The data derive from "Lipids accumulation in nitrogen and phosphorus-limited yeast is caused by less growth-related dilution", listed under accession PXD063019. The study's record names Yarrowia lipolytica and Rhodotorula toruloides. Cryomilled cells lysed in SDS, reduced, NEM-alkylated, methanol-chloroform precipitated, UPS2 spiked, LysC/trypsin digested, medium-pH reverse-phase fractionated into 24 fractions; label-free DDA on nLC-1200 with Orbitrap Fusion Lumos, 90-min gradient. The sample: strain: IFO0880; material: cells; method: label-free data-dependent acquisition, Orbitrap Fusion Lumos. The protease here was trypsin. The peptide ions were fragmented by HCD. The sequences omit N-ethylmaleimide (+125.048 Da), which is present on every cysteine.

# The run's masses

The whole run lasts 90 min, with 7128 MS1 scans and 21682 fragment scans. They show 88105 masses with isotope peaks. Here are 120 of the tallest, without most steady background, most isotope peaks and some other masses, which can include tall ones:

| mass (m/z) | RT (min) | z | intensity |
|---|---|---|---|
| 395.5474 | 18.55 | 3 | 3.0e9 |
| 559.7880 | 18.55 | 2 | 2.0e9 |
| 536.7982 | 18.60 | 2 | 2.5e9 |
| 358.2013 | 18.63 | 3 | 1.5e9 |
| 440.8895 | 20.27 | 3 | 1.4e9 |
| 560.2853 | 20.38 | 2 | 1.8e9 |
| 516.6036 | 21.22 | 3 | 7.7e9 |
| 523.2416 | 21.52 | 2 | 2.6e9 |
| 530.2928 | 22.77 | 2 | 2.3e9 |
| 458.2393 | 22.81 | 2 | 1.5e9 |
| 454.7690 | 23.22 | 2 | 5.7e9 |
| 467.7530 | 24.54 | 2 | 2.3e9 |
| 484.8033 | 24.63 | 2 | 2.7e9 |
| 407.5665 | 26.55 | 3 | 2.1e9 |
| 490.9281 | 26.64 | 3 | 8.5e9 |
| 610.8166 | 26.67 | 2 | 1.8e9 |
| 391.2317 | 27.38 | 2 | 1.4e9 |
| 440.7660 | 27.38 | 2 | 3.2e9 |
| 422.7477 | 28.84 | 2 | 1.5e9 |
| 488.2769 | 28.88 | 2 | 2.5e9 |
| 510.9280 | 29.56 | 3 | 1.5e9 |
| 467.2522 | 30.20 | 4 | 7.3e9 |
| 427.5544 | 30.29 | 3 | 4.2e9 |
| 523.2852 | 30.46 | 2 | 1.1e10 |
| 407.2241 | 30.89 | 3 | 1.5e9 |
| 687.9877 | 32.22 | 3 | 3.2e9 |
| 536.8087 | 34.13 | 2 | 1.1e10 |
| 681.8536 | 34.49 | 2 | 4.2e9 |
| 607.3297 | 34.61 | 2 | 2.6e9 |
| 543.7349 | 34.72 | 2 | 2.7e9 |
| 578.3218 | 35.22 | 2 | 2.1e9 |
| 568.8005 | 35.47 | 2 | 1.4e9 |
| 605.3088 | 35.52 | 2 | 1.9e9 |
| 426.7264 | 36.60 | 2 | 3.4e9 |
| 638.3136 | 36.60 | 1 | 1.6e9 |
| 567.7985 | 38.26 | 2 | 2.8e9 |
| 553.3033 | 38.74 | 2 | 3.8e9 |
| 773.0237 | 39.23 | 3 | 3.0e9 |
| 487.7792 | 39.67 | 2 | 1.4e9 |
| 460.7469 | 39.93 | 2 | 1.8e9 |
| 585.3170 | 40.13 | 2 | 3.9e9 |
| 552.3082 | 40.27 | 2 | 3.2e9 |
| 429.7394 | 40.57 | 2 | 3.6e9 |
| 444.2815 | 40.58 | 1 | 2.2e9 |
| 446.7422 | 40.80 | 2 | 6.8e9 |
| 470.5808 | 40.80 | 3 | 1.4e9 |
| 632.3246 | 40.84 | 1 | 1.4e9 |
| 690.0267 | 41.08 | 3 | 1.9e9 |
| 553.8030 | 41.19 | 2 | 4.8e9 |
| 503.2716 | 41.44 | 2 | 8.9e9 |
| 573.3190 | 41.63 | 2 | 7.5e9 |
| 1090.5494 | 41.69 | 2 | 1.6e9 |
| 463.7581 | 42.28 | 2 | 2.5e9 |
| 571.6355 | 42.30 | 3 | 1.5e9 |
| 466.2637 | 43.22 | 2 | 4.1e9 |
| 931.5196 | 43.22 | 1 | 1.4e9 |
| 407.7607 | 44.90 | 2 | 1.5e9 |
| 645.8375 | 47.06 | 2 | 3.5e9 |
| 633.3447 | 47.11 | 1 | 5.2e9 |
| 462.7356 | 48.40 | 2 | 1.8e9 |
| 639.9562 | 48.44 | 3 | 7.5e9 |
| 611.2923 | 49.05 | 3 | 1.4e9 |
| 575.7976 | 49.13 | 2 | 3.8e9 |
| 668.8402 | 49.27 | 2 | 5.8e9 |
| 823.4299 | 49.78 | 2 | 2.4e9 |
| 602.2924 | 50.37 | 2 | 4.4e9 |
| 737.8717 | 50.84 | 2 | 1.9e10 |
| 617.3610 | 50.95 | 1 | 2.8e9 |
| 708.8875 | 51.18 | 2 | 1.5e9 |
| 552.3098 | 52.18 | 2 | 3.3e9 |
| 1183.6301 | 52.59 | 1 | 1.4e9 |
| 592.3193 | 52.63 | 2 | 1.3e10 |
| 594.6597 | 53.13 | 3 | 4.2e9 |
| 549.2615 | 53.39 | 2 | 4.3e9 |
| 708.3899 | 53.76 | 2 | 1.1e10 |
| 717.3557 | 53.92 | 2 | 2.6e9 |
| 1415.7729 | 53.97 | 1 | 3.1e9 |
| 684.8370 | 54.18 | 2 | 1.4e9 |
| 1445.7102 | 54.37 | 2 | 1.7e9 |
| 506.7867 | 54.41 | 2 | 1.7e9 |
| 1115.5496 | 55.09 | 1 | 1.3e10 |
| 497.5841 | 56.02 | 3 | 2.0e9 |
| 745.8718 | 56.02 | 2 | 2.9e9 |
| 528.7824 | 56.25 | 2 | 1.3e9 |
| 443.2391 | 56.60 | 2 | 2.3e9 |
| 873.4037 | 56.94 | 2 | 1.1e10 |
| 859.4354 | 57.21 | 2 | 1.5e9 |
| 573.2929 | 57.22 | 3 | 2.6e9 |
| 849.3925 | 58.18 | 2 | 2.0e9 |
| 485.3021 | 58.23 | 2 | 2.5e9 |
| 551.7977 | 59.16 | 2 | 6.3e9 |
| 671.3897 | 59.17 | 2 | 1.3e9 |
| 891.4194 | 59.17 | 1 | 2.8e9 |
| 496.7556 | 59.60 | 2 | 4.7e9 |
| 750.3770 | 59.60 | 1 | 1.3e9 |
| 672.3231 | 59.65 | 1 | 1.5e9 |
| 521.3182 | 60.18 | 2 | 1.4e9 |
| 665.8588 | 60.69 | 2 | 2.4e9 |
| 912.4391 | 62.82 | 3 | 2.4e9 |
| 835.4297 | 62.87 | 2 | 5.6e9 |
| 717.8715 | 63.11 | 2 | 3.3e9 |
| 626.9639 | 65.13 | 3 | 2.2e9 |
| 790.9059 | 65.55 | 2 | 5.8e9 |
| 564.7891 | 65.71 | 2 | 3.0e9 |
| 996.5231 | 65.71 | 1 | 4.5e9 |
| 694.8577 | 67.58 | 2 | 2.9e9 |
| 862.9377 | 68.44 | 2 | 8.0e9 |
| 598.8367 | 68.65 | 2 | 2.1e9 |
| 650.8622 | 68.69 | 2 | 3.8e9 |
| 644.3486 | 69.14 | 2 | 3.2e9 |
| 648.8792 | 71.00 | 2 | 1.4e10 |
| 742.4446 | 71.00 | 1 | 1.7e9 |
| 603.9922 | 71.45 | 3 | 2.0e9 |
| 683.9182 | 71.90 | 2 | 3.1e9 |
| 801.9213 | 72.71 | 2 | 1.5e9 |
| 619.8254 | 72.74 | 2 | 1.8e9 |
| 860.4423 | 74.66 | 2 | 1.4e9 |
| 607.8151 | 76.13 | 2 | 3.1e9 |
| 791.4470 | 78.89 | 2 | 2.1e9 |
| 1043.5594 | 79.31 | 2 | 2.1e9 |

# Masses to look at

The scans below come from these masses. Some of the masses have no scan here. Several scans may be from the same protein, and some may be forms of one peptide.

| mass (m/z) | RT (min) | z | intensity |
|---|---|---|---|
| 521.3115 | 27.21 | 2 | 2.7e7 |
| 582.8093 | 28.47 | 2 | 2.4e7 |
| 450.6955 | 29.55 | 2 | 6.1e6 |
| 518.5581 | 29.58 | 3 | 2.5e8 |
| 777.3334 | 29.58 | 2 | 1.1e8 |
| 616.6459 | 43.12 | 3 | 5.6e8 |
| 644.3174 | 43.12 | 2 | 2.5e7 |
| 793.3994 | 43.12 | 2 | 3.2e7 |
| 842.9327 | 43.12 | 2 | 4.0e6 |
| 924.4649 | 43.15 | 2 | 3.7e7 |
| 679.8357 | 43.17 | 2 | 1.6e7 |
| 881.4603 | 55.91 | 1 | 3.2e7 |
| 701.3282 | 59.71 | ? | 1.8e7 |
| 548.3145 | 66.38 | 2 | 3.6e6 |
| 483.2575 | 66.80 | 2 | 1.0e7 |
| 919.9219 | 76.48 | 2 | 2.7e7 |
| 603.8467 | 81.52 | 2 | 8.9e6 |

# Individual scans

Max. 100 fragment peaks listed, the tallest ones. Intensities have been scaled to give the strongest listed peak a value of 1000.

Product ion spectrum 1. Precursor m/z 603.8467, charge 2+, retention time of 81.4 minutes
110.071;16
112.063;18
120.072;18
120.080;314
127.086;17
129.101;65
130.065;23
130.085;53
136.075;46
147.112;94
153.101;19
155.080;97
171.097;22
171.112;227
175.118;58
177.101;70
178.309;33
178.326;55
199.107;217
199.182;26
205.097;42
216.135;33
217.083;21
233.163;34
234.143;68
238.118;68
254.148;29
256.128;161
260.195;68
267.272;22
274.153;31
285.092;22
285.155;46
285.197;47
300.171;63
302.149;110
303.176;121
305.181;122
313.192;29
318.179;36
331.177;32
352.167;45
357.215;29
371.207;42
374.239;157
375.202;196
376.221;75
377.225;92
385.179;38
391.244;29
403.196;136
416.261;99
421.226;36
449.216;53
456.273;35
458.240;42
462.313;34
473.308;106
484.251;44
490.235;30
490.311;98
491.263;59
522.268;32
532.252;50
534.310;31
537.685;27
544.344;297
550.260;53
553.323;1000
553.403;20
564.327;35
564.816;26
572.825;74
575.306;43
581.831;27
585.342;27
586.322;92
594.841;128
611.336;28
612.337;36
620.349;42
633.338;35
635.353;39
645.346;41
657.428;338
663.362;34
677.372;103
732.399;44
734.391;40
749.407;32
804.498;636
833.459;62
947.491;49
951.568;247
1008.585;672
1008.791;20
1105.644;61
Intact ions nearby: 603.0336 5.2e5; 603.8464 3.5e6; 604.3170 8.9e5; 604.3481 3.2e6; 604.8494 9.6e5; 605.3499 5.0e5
Potential peptides: {"TPGFFLAVNLK": 0.99}
Fragment assignments:
Imm-F: 120.080
internal-PG-CO: 127.086
y1-H2O: 129.101
y1-NH3: 130.085
y1: 147.112
internal-PG: 155.080
a2: 171.112
internal-GF-CO: 177.101
b2: 199.107
internal-GF: 205.097
b3-H2O: 238.118
b3: 256.128
y2: 260.195
internal-AVN: 285.155
internal-PGF: 302.149
internal-GFF: 352.167
y3-NH3: 357.215
y3: 374.239
a4: 375.202
b4: 403.196
internal-PGFF: 449.216
y4: 473.308
a5: 522.268
b5-H2O: 532.252
y5: 544.344
b5: 550.260
y10++: 553.323
parent-H2O++: 594.841
internal-PGFFLA: 633.338
a6: 635.353
b6-H2O: 645.346
y6: 657.428
b6: 663.362
b7: 734.391
y7: 804.498
b8: 833.459
b9: 947.491
y8: 951.568
y9: 1008.585
y10: 1105.644

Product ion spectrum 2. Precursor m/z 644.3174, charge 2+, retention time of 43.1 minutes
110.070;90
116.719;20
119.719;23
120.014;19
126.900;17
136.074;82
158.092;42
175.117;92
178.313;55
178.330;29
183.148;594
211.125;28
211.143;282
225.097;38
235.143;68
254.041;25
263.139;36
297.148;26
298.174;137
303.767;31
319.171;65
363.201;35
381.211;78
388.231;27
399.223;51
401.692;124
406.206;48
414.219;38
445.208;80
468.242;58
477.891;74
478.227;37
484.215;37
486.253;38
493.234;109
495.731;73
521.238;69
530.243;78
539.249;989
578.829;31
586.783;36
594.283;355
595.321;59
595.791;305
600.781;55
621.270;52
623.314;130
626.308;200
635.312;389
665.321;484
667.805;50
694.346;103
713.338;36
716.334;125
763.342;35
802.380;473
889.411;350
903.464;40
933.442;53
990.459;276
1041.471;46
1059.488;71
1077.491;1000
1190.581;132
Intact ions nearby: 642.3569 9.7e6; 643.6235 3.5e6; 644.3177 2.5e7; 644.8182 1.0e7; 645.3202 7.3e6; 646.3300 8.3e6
Potential peptides: {"PISTSHATSSGSR": 0.99}
Fragment assignments:
Imm-H: 110.070
y1-NH3: 158.092
y1: 175.117
a2: 183.148
b2: 211.143
internal-SH: 225.097
b3: 298.174
y3: 319.171
b4-H2O: 381.211
b4: 399.223
y8++: 401.692
y4: 406.206
y9++: 445.208
b5-H2O: 468.242
b5: 486.253
y5: 493.234
y10++: 495.731
y11-H2O++: 530.243
y11++: 539.249
y12-H2O++: 586.783
y6: 594.283
a6: 595.321
y12++: 595.791
b6: 623.314
parent-H2O++: 635.312
y7: 665.321
b7: 694.346
y8: 802.380
y9: 889.411
y10: 990.459
y11-H2O: 1059.488
y11: 1077.491
y12: 1190.581

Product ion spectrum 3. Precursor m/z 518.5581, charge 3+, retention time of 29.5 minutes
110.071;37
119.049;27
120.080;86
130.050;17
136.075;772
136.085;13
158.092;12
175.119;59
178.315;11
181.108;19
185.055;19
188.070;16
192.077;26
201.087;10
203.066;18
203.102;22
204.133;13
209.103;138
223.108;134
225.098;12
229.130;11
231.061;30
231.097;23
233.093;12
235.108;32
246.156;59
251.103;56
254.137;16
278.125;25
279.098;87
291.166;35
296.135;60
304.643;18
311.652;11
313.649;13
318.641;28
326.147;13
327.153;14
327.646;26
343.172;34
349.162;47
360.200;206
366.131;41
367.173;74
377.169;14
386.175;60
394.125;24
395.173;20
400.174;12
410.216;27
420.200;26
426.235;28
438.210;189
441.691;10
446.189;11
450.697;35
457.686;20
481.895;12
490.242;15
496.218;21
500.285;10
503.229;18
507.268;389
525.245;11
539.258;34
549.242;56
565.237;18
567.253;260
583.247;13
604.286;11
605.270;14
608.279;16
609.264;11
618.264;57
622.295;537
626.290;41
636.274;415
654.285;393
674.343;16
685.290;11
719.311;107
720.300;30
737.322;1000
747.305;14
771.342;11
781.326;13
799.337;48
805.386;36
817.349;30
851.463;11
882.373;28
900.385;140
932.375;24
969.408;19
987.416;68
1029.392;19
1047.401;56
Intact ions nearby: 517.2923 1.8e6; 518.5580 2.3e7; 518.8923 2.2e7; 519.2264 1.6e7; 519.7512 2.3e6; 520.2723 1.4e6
Potential peptides: {"AHSAAESYDDFNAR": 0.99}
Fragment assignments:
Imm-H: 110.071
Imm-F: 120.080
Imm-Y: 136.075
y1-NH3: 158.092
y1: 175.119
a2: 181.108
internal-AE: 201.087
internal-DD-CO: 203.066
b2: 209.103
internal-SY-CO: 223.108
internal-HS: 225.098
y2-NH3: 229.130
internal-DD: 231.061
internal-SY-H2O: 233.093
y2: 246.156
internal-SY: 251.103
y4++: 254.137
b3-H2O: 278.125
internal-YD: 279.098
b3: 296.135
y5++: 311.652
b7-H2O++: 318.641
b7++: 327.646
y3-NH3: 343.172
b4-H2O: 349.162
y3: 360.200
internal-SYD: 366.131
b4: 367.173
internal-YDD: 394.125
b8-H2O++: 400.174
a5: 410.216
b5-H2O: 420.200
b5: 438.210
y7-H2O++: 441.691
y7++: 450.697
b9-H2O++: 457.686
y4-NH3: 490.242
y4: 507.268
a6: 539.258
b6-H2O: 549.242
b6: 567.253
y5-H2O: 604.286
y5-NH3: 605.270
y5: 622.295
a7: 626.290
b7-H2O: 636.274
b7: 654.285
y6-H2O: 719.311
y6-NH3: 720.300
y6: 737.322
b8-H2O: 799.337
b8: 817.349
y7-H2O: 882.373
y7: 900.385
b9: 932.375
y8-H2O: 969.408
y8: 987.416
b10-H2O: 1029.392
b10: 1047.401

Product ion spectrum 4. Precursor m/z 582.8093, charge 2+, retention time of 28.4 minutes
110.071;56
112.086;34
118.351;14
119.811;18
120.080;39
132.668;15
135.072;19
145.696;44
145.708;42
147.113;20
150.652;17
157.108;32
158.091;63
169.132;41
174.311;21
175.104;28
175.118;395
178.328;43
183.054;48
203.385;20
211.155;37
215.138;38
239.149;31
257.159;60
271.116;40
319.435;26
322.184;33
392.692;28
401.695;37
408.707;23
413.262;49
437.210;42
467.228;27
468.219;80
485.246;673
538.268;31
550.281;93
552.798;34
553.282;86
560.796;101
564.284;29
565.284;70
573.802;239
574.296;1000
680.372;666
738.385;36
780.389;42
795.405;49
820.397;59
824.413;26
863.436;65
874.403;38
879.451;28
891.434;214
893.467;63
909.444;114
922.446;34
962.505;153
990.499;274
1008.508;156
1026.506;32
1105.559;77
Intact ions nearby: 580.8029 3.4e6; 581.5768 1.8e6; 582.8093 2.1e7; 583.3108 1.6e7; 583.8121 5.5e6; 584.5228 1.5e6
Potential peptides: {"RVNDFSTAVR": 0.99}
Fragment assignments:
Imm-R-NH3: 112.086
Imm-F: 120.080
y1-H2O: 157.108
y1-NH3: 158.091
y1: 175.118
b2-NH3: 239.149
y2-NH3: 257.159
b7-H2O++: 401.695
b8-H2O++: 437.210
b4-H2O: 467.228
b4-NH3: 468.219
b4: 485.246
parent-H2O++: 573.802
parent-NH3++: 574.296
y6: 680.372
y7: 795.405
b7: 820.397
a8: 863.436
b8-NH3: 874.403
b8: 891.434
y8: 909.444
a9: 962.505
b9: 990.499
y9: 1008.508

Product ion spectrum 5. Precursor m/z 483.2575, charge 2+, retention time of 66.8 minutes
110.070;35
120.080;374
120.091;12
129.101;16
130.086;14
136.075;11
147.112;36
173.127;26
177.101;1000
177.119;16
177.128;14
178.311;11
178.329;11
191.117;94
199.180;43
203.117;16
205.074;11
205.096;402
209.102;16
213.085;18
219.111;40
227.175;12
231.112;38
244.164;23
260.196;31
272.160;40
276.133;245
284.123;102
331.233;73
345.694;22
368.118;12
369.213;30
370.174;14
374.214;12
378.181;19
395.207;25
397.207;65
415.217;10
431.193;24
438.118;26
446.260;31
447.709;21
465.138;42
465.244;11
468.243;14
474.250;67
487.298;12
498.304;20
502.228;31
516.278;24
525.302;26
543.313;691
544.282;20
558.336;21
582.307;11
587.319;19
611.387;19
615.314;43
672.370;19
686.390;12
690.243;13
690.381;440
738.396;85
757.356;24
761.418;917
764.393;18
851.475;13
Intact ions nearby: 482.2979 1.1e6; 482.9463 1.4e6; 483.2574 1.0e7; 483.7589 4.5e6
Potential peptides: {"GFAFPDALK": 0.99}
Fragment assignments:
Imm-F: 120.080
y1-H2O: 129.101
y1-NH3: 130.086
y1: 147.112
a2: 177.101
internal-FA-CO: 191.117
b2: 205.096
internal-PD: 213.085
internal-FA: 219.111
y2: 260.196
y5++: 272.160
b3: 276.133
internal-PDA: 284.123
y3: 331.233
y6++: 345.694
internal-PDAL: 397.207
internal-AFPD: 431.193
y4: 446.260
parent-H2O++: 474.250
y5-H2O: 525.302
y5: 543.313
y6-H2O: 672.370
y6: 690.381
y7: 761.418

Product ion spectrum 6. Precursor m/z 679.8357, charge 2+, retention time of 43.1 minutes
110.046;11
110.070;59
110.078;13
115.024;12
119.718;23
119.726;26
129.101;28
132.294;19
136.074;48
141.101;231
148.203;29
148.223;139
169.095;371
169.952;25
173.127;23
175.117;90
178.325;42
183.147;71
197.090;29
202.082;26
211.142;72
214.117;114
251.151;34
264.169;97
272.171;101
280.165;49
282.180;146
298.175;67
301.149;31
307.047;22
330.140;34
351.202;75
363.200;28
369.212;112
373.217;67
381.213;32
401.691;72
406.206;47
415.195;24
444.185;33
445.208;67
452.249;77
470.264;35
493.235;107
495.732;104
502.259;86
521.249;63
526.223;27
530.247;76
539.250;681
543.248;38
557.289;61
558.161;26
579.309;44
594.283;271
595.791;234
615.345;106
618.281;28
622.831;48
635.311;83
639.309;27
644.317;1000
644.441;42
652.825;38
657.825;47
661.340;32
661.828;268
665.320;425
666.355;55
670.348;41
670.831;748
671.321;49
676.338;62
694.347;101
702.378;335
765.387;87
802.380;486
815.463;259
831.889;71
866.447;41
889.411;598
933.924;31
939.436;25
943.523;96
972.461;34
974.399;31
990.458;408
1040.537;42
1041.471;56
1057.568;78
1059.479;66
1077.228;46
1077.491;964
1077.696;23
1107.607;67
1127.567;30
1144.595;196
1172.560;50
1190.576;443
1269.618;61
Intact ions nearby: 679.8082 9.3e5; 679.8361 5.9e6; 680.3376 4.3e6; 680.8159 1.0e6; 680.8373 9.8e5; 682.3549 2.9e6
Against scan 2, this peptide measures about 71.04 Da heavier. Recurring here: scan 2's y9, y9++, y10, y10++, y11, y11++, y12 and y12++. Moved by the same mass: that scan's b2 to 282.180 (b3 here), b3 to 369.212 (b4 here), b4 to 470.264 (b5 here), b5 to 557.289 (b6 here), b6 to 694.347 (b7 here).
Potential peptides: {"APISTSHATSSGSR": 0.99}
Fragment assignments:
Imm-H: 110.070
a2: 141.101
b2: 169.095
y1: 175.117
internal-PI-CO: 183.147
internal-PI: 211.142
b3-H2O: 264.169
internal-PIS-H2O: 280.165
b3: 282.180
internal-PIS: 298.175
b4-H2O: 351.202
b4: 369.212
y8++: 401.691
y4: 406.206
y9++: 445.208
b5-H2O: 452.249
b5: 470.264
y5: 493.235
y10++: 495.732
y11-H2O++: 530.247
y11++: 539.250
b6: 557.289
y6: 594.283
y12++: 595.791
y13-H2O++: 635.311
y13++: 644.317
y7: 665.320
a7: 666.355
parent-H2O++: 670.831
parent-NH3++: 671.321
b7-H2O: 676.338
b7: 694.347
b8: 765.387
y8: 802.380
y9: 889.411
y10: 990.458
y11-H2O: 1059.479
y11: 1077.491
y12-H2O: 1172.560
y12: 1190.576
y13-H2O: 1269.618

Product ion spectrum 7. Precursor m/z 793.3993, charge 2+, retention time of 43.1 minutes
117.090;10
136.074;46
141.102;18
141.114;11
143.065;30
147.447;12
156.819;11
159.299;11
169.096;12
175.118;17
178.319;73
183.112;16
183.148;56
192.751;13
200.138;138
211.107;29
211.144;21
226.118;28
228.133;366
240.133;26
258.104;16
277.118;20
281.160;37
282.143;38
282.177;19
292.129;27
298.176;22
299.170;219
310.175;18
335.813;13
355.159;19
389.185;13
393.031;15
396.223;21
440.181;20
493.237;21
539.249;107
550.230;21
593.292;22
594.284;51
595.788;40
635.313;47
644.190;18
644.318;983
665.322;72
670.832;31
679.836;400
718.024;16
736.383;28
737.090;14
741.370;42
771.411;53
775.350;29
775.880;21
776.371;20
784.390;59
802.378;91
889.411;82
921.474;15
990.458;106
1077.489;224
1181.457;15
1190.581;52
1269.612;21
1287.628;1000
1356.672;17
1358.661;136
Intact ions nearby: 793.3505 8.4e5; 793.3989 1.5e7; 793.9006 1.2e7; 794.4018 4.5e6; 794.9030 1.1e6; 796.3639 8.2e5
Against scan 6, the neutral mass is about 227.13 Da heavier. Recurring here: that scan's y8, y9, y10, y11, y11++, y12, y12++ and y13++. Shifted by that mass: that scan's b2 to 396.223 (b4 here), b7 to 921.474 (b9 here).
Potential peptides: {"NLAPISTSHATSSGSR": 0.99}
Fragment assignments:
internal-AP-CO: 141.102
internal-AP: 169.096
y1: 175.118
internal-PI-CO: 183.148
a2: 200.138
b2-NH3: 211.107
internal-PI: 211.144
b2: 228.133
b3-H2O: 281.160
b3-NH3: 282.143
internal-PIS: 298.176
b3: 299.170
b4: 396.223
y5: 493.237
y11++: 539.249
y6: 594.284
y12++: 595.788
y13-H2O++: 635.313
y13++: 644.318
y7: 665.322
y14-H2O++: 670.832
y14++: 679.836
y15++: 736.383
parent-H2O++: 784.390
y8: 802.378
y9: 889.411
b9: 921.474
y10: 990.458
y11: 1077.489
y12: 1190.581
y13-H2O: 1269.612
y13: 1287.628
y14: 1358.661

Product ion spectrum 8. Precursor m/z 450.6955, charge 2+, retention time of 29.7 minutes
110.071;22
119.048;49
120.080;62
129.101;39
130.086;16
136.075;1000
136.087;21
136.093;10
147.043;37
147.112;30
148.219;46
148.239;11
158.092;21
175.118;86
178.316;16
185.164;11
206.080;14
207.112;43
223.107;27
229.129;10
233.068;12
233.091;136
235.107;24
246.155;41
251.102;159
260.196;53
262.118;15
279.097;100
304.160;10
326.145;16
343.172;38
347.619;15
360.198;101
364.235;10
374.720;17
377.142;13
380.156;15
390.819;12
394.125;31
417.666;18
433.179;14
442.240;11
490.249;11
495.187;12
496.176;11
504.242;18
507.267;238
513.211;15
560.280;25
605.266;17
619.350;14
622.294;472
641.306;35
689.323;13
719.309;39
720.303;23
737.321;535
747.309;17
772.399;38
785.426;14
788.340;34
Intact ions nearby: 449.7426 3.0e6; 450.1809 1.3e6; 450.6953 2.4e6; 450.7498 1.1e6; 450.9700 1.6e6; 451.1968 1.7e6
Against scan 3, this peptide measures about 653.28 Da lighter. The two peak together, so the shorter may have broken off the longer in the ion source. Shared peaks include scan 3's y1, y2, y3, y4, y5 and y6. Shifted by that mass: that scan's b9 to 279.097 (b2 here), b10 to 394.125 (b3 here).
Potential peptides: {"YDDFNAR": 0.99}
Fragment assignments:
Imm-F: 120.080
Imm-Y: 136.075
y1-NH3: 158.092
y1: 175.118
y2-NH3: 229.129
y2: 246.155
a2: 251.102
internal-FN: 262.118
b2: 279.097
y3-NH3: 343.172
y3: 360.198
internal-DFN: 377.142
b3: 394.125
y4: 507.267
y5-NH3: 605.266
y5: 622.294
y6-H2O: 719.309
y6: 737.321

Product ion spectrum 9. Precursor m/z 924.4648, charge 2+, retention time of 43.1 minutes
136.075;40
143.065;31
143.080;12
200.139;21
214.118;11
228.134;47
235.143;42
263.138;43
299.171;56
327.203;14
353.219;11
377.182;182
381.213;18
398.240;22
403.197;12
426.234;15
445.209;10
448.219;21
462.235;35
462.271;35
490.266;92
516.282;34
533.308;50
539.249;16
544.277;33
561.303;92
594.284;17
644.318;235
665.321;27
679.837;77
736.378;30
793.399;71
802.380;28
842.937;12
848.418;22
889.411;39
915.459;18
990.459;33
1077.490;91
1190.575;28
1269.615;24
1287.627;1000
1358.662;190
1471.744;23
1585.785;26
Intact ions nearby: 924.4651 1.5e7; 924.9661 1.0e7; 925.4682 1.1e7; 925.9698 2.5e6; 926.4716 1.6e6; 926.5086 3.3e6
Relative to scan 7, this peptide measures about 262.13 Da heavier. The two peak together, so the shorter may have broken off the longer in the ion source. Recurring here: scan 7's y11, y11++, y12, y13, y13++, y14, y14++ and y15++. Shifted by that mass: scan 7's b2 to 490.266 (b4 here), b3 to 561.303 (b5 here).
Potential peptides: {"YVNLAPISTSHATSSGSR": 0.99}
Fragment assignments:
Imm-Y: 136.075
internal-NL-CO: 200.139
internal-VN: 214.118
internal-NL: 228.134
a2: 235.143
b2: 263.138
internal-NLA: 299.171
internal-VNL: 327.203
b3: 377.182
internal-VNLA: 398.240
y9++: 445.209
a4: 462.271
b4: 490.266
a5: 533.308
y11++: 539.249
b5-NH3: 544.277
b5: 561.303
y6: 594.284
y13++: 644.318
y7: 665.321
y14++: 679.837
y15++: 736.378
y16++: 793.399
y8: 802.380
y17++: 842.937
y9: 889.411
parent-H2O++: 915.459
y10: 990.459
y11: 1077.490
y12: 1190.575
y13-H2O: 1269.615
y13: 1287.627
y14: 1358.662
y15: 1471.744
y16: 1585.785

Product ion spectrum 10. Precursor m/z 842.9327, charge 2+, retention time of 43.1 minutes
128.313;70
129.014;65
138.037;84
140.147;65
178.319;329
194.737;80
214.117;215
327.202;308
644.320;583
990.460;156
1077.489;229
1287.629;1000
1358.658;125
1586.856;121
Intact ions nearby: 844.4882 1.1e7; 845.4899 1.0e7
Against scan 7, this peptide measures about 99.07 Da heavier. The peaks in common include that scan's y10, y11, y13, y13++ and y14. Shifted by that mass: that scan's b2 to 327.202 (b3 here).
Potential peptides: {"VNLAPISTSHATSSGSR": 0.90}
Fragment assignments:
b2: 214.117
b3: 327.202
y13++: 644.320
y10: 990.460
y11: 1077.489
y13: 1287.629
y14: 1358.658

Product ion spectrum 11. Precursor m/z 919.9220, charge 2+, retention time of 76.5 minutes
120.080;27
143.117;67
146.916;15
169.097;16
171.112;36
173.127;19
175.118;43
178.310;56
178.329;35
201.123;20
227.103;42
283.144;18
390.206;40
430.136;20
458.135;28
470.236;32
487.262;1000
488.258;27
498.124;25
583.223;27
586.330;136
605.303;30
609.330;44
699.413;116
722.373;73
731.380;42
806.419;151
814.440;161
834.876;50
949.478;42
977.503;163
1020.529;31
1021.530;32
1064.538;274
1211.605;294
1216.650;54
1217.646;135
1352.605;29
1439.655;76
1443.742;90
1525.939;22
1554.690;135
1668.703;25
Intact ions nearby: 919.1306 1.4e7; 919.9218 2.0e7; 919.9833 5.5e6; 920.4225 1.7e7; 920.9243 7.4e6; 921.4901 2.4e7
Potential peptides: {"GLNN[Deamidated]CFSYDLVPSQR": 0.90, "GLN[Deamidated]NCFSYDLVPSQR": 0.05}
Fragment assignments, taking the likeliest candidate:
Imm-F: 120.080
a2: 143.117
b2: 171.112
y1: 175.118
y3: 390.206
internal-NN[Deamidated]C: 458.135
y4-NH3: 470.236
y4: 487.262
y5: 586.330
y6: 699.413
y7: 814.440
y13++: 834.876
y8: 977.503
y9: 1064.538
y10: 1211.605
y11: 1439.655
y12: 1554.690

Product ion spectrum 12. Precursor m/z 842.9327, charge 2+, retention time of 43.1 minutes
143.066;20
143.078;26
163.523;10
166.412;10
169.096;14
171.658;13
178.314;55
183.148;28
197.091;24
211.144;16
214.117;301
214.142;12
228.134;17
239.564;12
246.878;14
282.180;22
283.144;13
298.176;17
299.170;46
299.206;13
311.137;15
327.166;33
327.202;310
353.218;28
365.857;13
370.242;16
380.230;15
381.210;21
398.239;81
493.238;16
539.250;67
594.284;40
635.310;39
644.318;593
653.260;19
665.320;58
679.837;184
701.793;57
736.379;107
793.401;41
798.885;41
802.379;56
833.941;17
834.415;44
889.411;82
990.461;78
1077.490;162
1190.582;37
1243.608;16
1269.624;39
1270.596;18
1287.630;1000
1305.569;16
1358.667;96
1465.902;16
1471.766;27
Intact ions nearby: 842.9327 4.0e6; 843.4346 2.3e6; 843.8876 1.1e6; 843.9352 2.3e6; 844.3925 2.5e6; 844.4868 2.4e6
The same precursor as scan 10 and at about the same time. The peaks in common include scan 10's b2, b3, y10, y11, y13, y13++ and y14.
Potential peptides: {"VNLAPISTSHATSSGSR": 0.99}
Fragment assignments:
internal-AP: 169.096
internal-PI-CO: 183.148
b2-NH3: 197.091
internal-PI: 211.144
b2: 214.117
internal-NL: 228.134
internal-LAP: 282.180
internal-PIS: 298.176
internal-NLA: 299.170
a3: 299.206
b3: 327.202
a4: 370.242
b4-H2O: 380.230
b4-NH3: 381.210
b4: 398.239
y5: 493.238
y11++: 539.250
y6: 594.284
y13-H2O++: 635.310
y13++: 644.318
y7: 665.320
y14++: 679.837
y15++: 736.379
y16++: 793.401
y8: 802.379
parent-NH3++: 834.415
y9: 889.411
y10: 990.461
y11: 1077.490
y12: 1190.582
y13-H2O: 1269.624
y13-NH3: 1270.596
y13: 1287.630
y14: 1358.667

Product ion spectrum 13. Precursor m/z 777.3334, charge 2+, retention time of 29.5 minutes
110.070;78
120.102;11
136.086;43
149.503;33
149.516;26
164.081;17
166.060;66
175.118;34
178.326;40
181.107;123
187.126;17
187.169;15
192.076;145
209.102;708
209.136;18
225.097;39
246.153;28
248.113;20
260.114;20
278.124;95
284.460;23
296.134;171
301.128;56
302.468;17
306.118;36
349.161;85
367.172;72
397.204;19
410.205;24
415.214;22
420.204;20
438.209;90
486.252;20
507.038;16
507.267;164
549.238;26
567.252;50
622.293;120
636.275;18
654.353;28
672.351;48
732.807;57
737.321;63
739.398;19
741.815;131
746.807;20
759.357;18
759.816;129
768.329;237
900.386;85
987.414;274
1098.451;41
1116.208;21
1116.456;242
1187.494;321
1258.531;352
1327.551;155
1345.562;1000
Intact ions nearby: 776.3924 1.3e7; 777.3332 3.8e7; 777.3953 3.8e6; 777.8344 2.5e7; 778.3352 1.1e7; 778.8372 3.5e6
The same neutral mass as scan 3, in a different charge state and at about the same time. Recurring here: scan 3's b6, y1, y2, y4, y5, y6, y7 and y8.
Potential peptides: {"AHSAAESYDDFNAR": 0.99}
Fragment assignments:
Imm-H: 110.070
y1: 175.118
a2: 181.107
b2: 209.102
internal-HS: 225.097
y2: 246.153
b3-H2O: 278.124
b3: 296.134
b4-H2O: 349.161
b4: 367.172
b5: 438.209
y4: 507.267
b6-H2O: 549.238
b6: 567.252
y5: 622.293
b7-H2O: 636.275
y13-H2O++: 732.807
y6: 737.321
y13++: 741.815
parent-H2O++: 768.329
y7: 900.386
y8: 987.414
y9-H2O: 1098.451
y9: 1116.456
y10: 1187.494
y11: 1258.531
y12-H2O: 1327.551
y12: 1345.562

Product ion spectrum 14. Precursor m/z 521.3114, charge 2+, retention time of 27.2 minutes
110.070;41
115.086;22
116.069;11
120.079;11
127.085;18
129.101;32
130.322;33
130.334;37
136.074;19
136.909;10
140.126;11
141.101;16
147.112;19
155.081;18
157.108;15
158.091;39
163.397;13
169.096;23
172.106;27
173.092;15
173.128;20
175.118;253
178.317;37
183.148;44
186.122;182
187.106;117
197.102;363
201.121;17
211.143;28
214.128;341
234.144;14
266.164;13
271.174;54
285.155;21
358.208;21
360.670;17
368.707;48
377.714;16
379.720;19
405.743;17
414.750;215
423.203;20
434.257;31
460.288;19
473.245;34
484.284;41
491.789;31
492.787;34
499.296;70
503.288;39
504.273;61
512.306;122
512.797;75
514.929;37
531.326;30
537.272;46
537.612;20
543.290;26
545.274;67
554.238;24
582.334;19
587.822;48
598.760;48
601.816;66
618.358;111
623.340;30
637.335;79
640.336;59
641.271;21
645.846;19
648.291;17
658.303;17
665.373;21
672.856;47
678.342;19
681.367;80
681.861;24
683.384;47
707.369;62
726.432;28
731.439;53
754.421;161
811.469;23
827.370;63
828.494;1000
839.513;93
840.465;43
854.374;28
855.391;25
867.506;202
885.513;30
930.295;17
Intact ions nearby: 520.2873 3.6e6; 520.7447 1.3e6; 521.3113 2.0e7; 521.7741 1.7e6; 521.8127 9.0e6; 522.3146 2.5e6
Potential peptides: {"GRPLSATALR": 0.99}
Fragment assignments:
internal-AT-H2O: 155.081
y1-H2O: 157.108
y1-NH3: 158.091
internal-AT: 173.092
internal-LS-CO: 173.128
y1: 175.118
internal-PL-CO: 183.148
b2-NH3: 197.102
internal-LS: 201.121
internal-PL: 211.143
b2: 214.128
y5++: 266.164
y2-NH3: 271.174
b8-H2O++: 368.707
b8++: 377.714
y8-H2O++: 405.743
y8++: 414.750
b9++: 434.257
y4: 460.288
y9-NH3++: 484.284
parent-H2O++: 512.306
parent-NH3++: 512.797
y5: 531.326
b6: 582.334
y6: 618.358
b7-H2O: 665.373
b7: 683.384
y7: 731.439
b8: 754.421
y8-NH3: 811.469
y8: 828.494
a9: 839.513
b9: 867.506

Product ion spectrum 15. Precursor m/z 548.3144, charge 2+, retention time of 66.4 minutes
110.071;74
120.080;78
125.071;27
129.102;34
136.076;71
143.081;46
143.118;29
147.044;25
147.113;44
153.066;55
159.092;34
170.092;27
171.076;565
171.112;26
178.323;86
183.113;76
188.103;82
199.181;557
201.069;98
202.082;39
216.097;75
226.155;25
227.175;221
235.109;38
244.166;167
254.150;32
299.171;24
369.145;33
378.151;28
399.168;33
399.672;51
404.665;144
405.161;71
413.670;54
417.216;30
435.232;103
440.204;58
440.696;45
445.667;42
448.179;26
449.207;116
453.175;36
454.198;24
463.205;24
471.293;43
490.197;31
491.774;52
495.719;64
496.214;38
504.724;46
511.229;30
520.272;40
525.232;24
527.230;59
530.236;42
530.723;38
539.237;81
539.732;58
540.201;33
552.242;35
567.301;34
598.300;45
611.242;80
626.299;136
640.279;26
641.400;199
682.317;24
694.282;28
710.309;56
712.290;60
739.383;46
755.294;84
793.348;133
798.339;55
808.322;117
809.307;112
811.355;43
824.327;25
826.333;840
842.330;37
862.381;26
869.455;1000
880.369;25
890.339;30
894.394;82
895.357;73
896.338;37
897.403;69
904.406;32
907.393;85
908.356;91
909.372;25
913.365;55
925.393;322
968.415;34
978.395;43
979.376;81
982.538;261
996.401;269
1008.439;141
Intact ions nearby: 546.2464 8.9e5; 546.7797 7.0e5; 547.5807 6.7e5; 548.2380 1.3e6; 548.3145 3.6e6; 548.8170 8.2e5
Potential peptides: {"ILCGIQVPK": 0.99}
Fragment assignments:
y1-H2O: 129.102
y1: 147.113
a2: 199.181
y2-H2O: 226.155
b2: 227.175
y2: 244.166
internal-GIQ: 299.171
internal-LCG: 399.168
y7++: 435.232
y4: 471.293
y8++: 491.774
internal-CGIQ: 527.230
y6: 641.400
y7: 869.455
y8: 982.538

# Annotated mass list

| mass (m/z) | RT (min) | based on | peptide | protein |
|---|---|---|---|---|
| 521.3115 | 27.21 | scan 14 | GRPLSATALR | BY PROTMAP: gi|472586359|gb|EMS23887.1| 3'-5' exonuclease [Rhodosporidium toruloides NP11] gi|647397553|emb|CDR40663.1| RHTO0S05e05996g1_1 [Rhodosporidium toruloides] (A0A0K3CN08) |
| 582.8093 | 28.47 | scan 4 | RVNDFSTAVR | Cytochrome c oxidase subunit 6, mitochondrial (A0A061BFE8) |
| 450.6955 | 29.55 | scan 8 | YDDFNAR | Cytochrome c oxidase subunit 6, mitochondrial (A0A061BFE8) |
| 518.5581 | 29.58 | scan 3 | AHSAAESYDDFNAR | Cytochrome c oxidase subunit 6, mitochondrial (A0A061BFE8) |
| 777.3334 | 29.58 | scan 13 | AHSAAESYDDFNAR | Cytochrome c oxidase subunit 6, mitochondrial (A0A061BFE8) |
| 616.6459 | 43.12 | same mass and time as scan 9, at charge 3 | YVNLAPISTSHATSSGSR | BY PROTMAP: gi|342318981|gb|EGU10933.1| Organic hydroperoxide resistance protein [Rhodotorula glutinis ATCC 204091] (A0A0K3CU87) |
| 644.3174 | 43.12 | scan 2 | PISTSHATSSGSR | BY PROTMAP: gi|342318981|gb|EGU10933.1| Organic hydroperoxide resistance protein [Rhodotorula glutinis ATCC 204091] (A0A0K3CU87) |
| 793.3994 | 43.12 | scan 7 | NLAPISTSHATSSGSR | BY PROTMAP: gi|342318981|gb|EGU10933.1| Organic hydroperoxide resistance protein [Rhodotorula glutinis ATCC 204091] (A0A0K3CU87) |
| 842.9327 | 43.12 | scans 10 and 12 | VNLAPISTSHATSSGSR | BY PROTMAP: gi|342318981|gb|EGU10933.1| Organic hydroperoxide resistance protein [Rhodotorula glutinis ATCC 204091] (A0A0K3CU87) |
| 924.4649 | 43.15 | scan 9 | YVNLAPISTSHATSSGSR | BY PROTMAP: gi|342318981|gb|EGU10933.1| Organic hydroperoxide resistance protein [Rhodotorula glutinis ATCC 204091] (A0A0K3CU87) |
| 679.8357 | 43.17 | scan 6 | APISTSHATSSGSR | BY PROTMAP: gi|342318981|gb|EGU10933.1| Organic hydroperoxide resistance protein [Rhodotorula glutinis ATCC 204091] (A0A0K3CU87) |
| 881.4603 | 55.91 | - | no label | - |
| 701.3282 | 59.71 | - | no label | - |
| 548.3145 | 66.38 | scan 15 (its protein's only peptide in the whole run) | ILCGIQVPK | Threonine dehydratase (A0A0K3C5L0) (rests on one peptide) |
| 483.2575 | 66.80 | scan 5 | GFAFPDALK | BY PROTMAP: gi|472586359|gb|EMS23887.1| 3'-5' exonuclease [Rhodosporidium toruloides NP11] gi|647397553|emb|CDR40663.1| RHTO0S05e05996g1_1 [Rhodosporidium toruloides] (A0A0K3CN08) |
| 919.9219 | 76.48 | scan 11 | GLNN[Deamidated]CFSYDLVPSQR (site uncertain) | Cytochrome c oxidase subunit 6, mitochondrial (A0A061BFE8) |
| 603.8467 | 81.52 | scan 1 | TPGFFLAVNLK | BY PROTMAP: gi|342318981|gb|EGU10933.1| Organic hydroperoxide resistance protein [Rhodotorula glutinis ATCC 204091] (A0A0K3CU87) |

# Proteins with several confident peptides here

- Scans 1, 2, 6, 7, 9, 10 and 12: 6 peptides of BY PROTMAP: gi|342318981|gb|EGU10933.1| Organic hydroperoxide resistance protein [Rhodotorula glutinis ATCC 204091] (FGENESH: predicted gene_14.202, A0A0K3CU87). These scans cover residues 24-41 and 121-131 of its 176 residues.
- Scans 3, 4, 8, 11 and 13: 4 peptides of Cytochrome c oxidase subunit 6, mitochondrial (RHTO0S_19e02300g, A0A061BFE8). These scans cover residues 29-42, 59-73 and 84-93 of its 134 residues.
- Scans 5 and 14: 2 peptides of BY PROTMAP: gi|472586359|gb|EMS23887.1| 3'-5' exonuclease [Rhodosporidium toruloides NP11] gi|647397553|emb|CDR40663.1| RHTO0S05e05996g1_1 [Rhodosporidium toruloides] (FGENESH: predicted gene_12.103, A0A0K3CN08). These scans cover residues 398-407 and 498-506 of its 762 residues.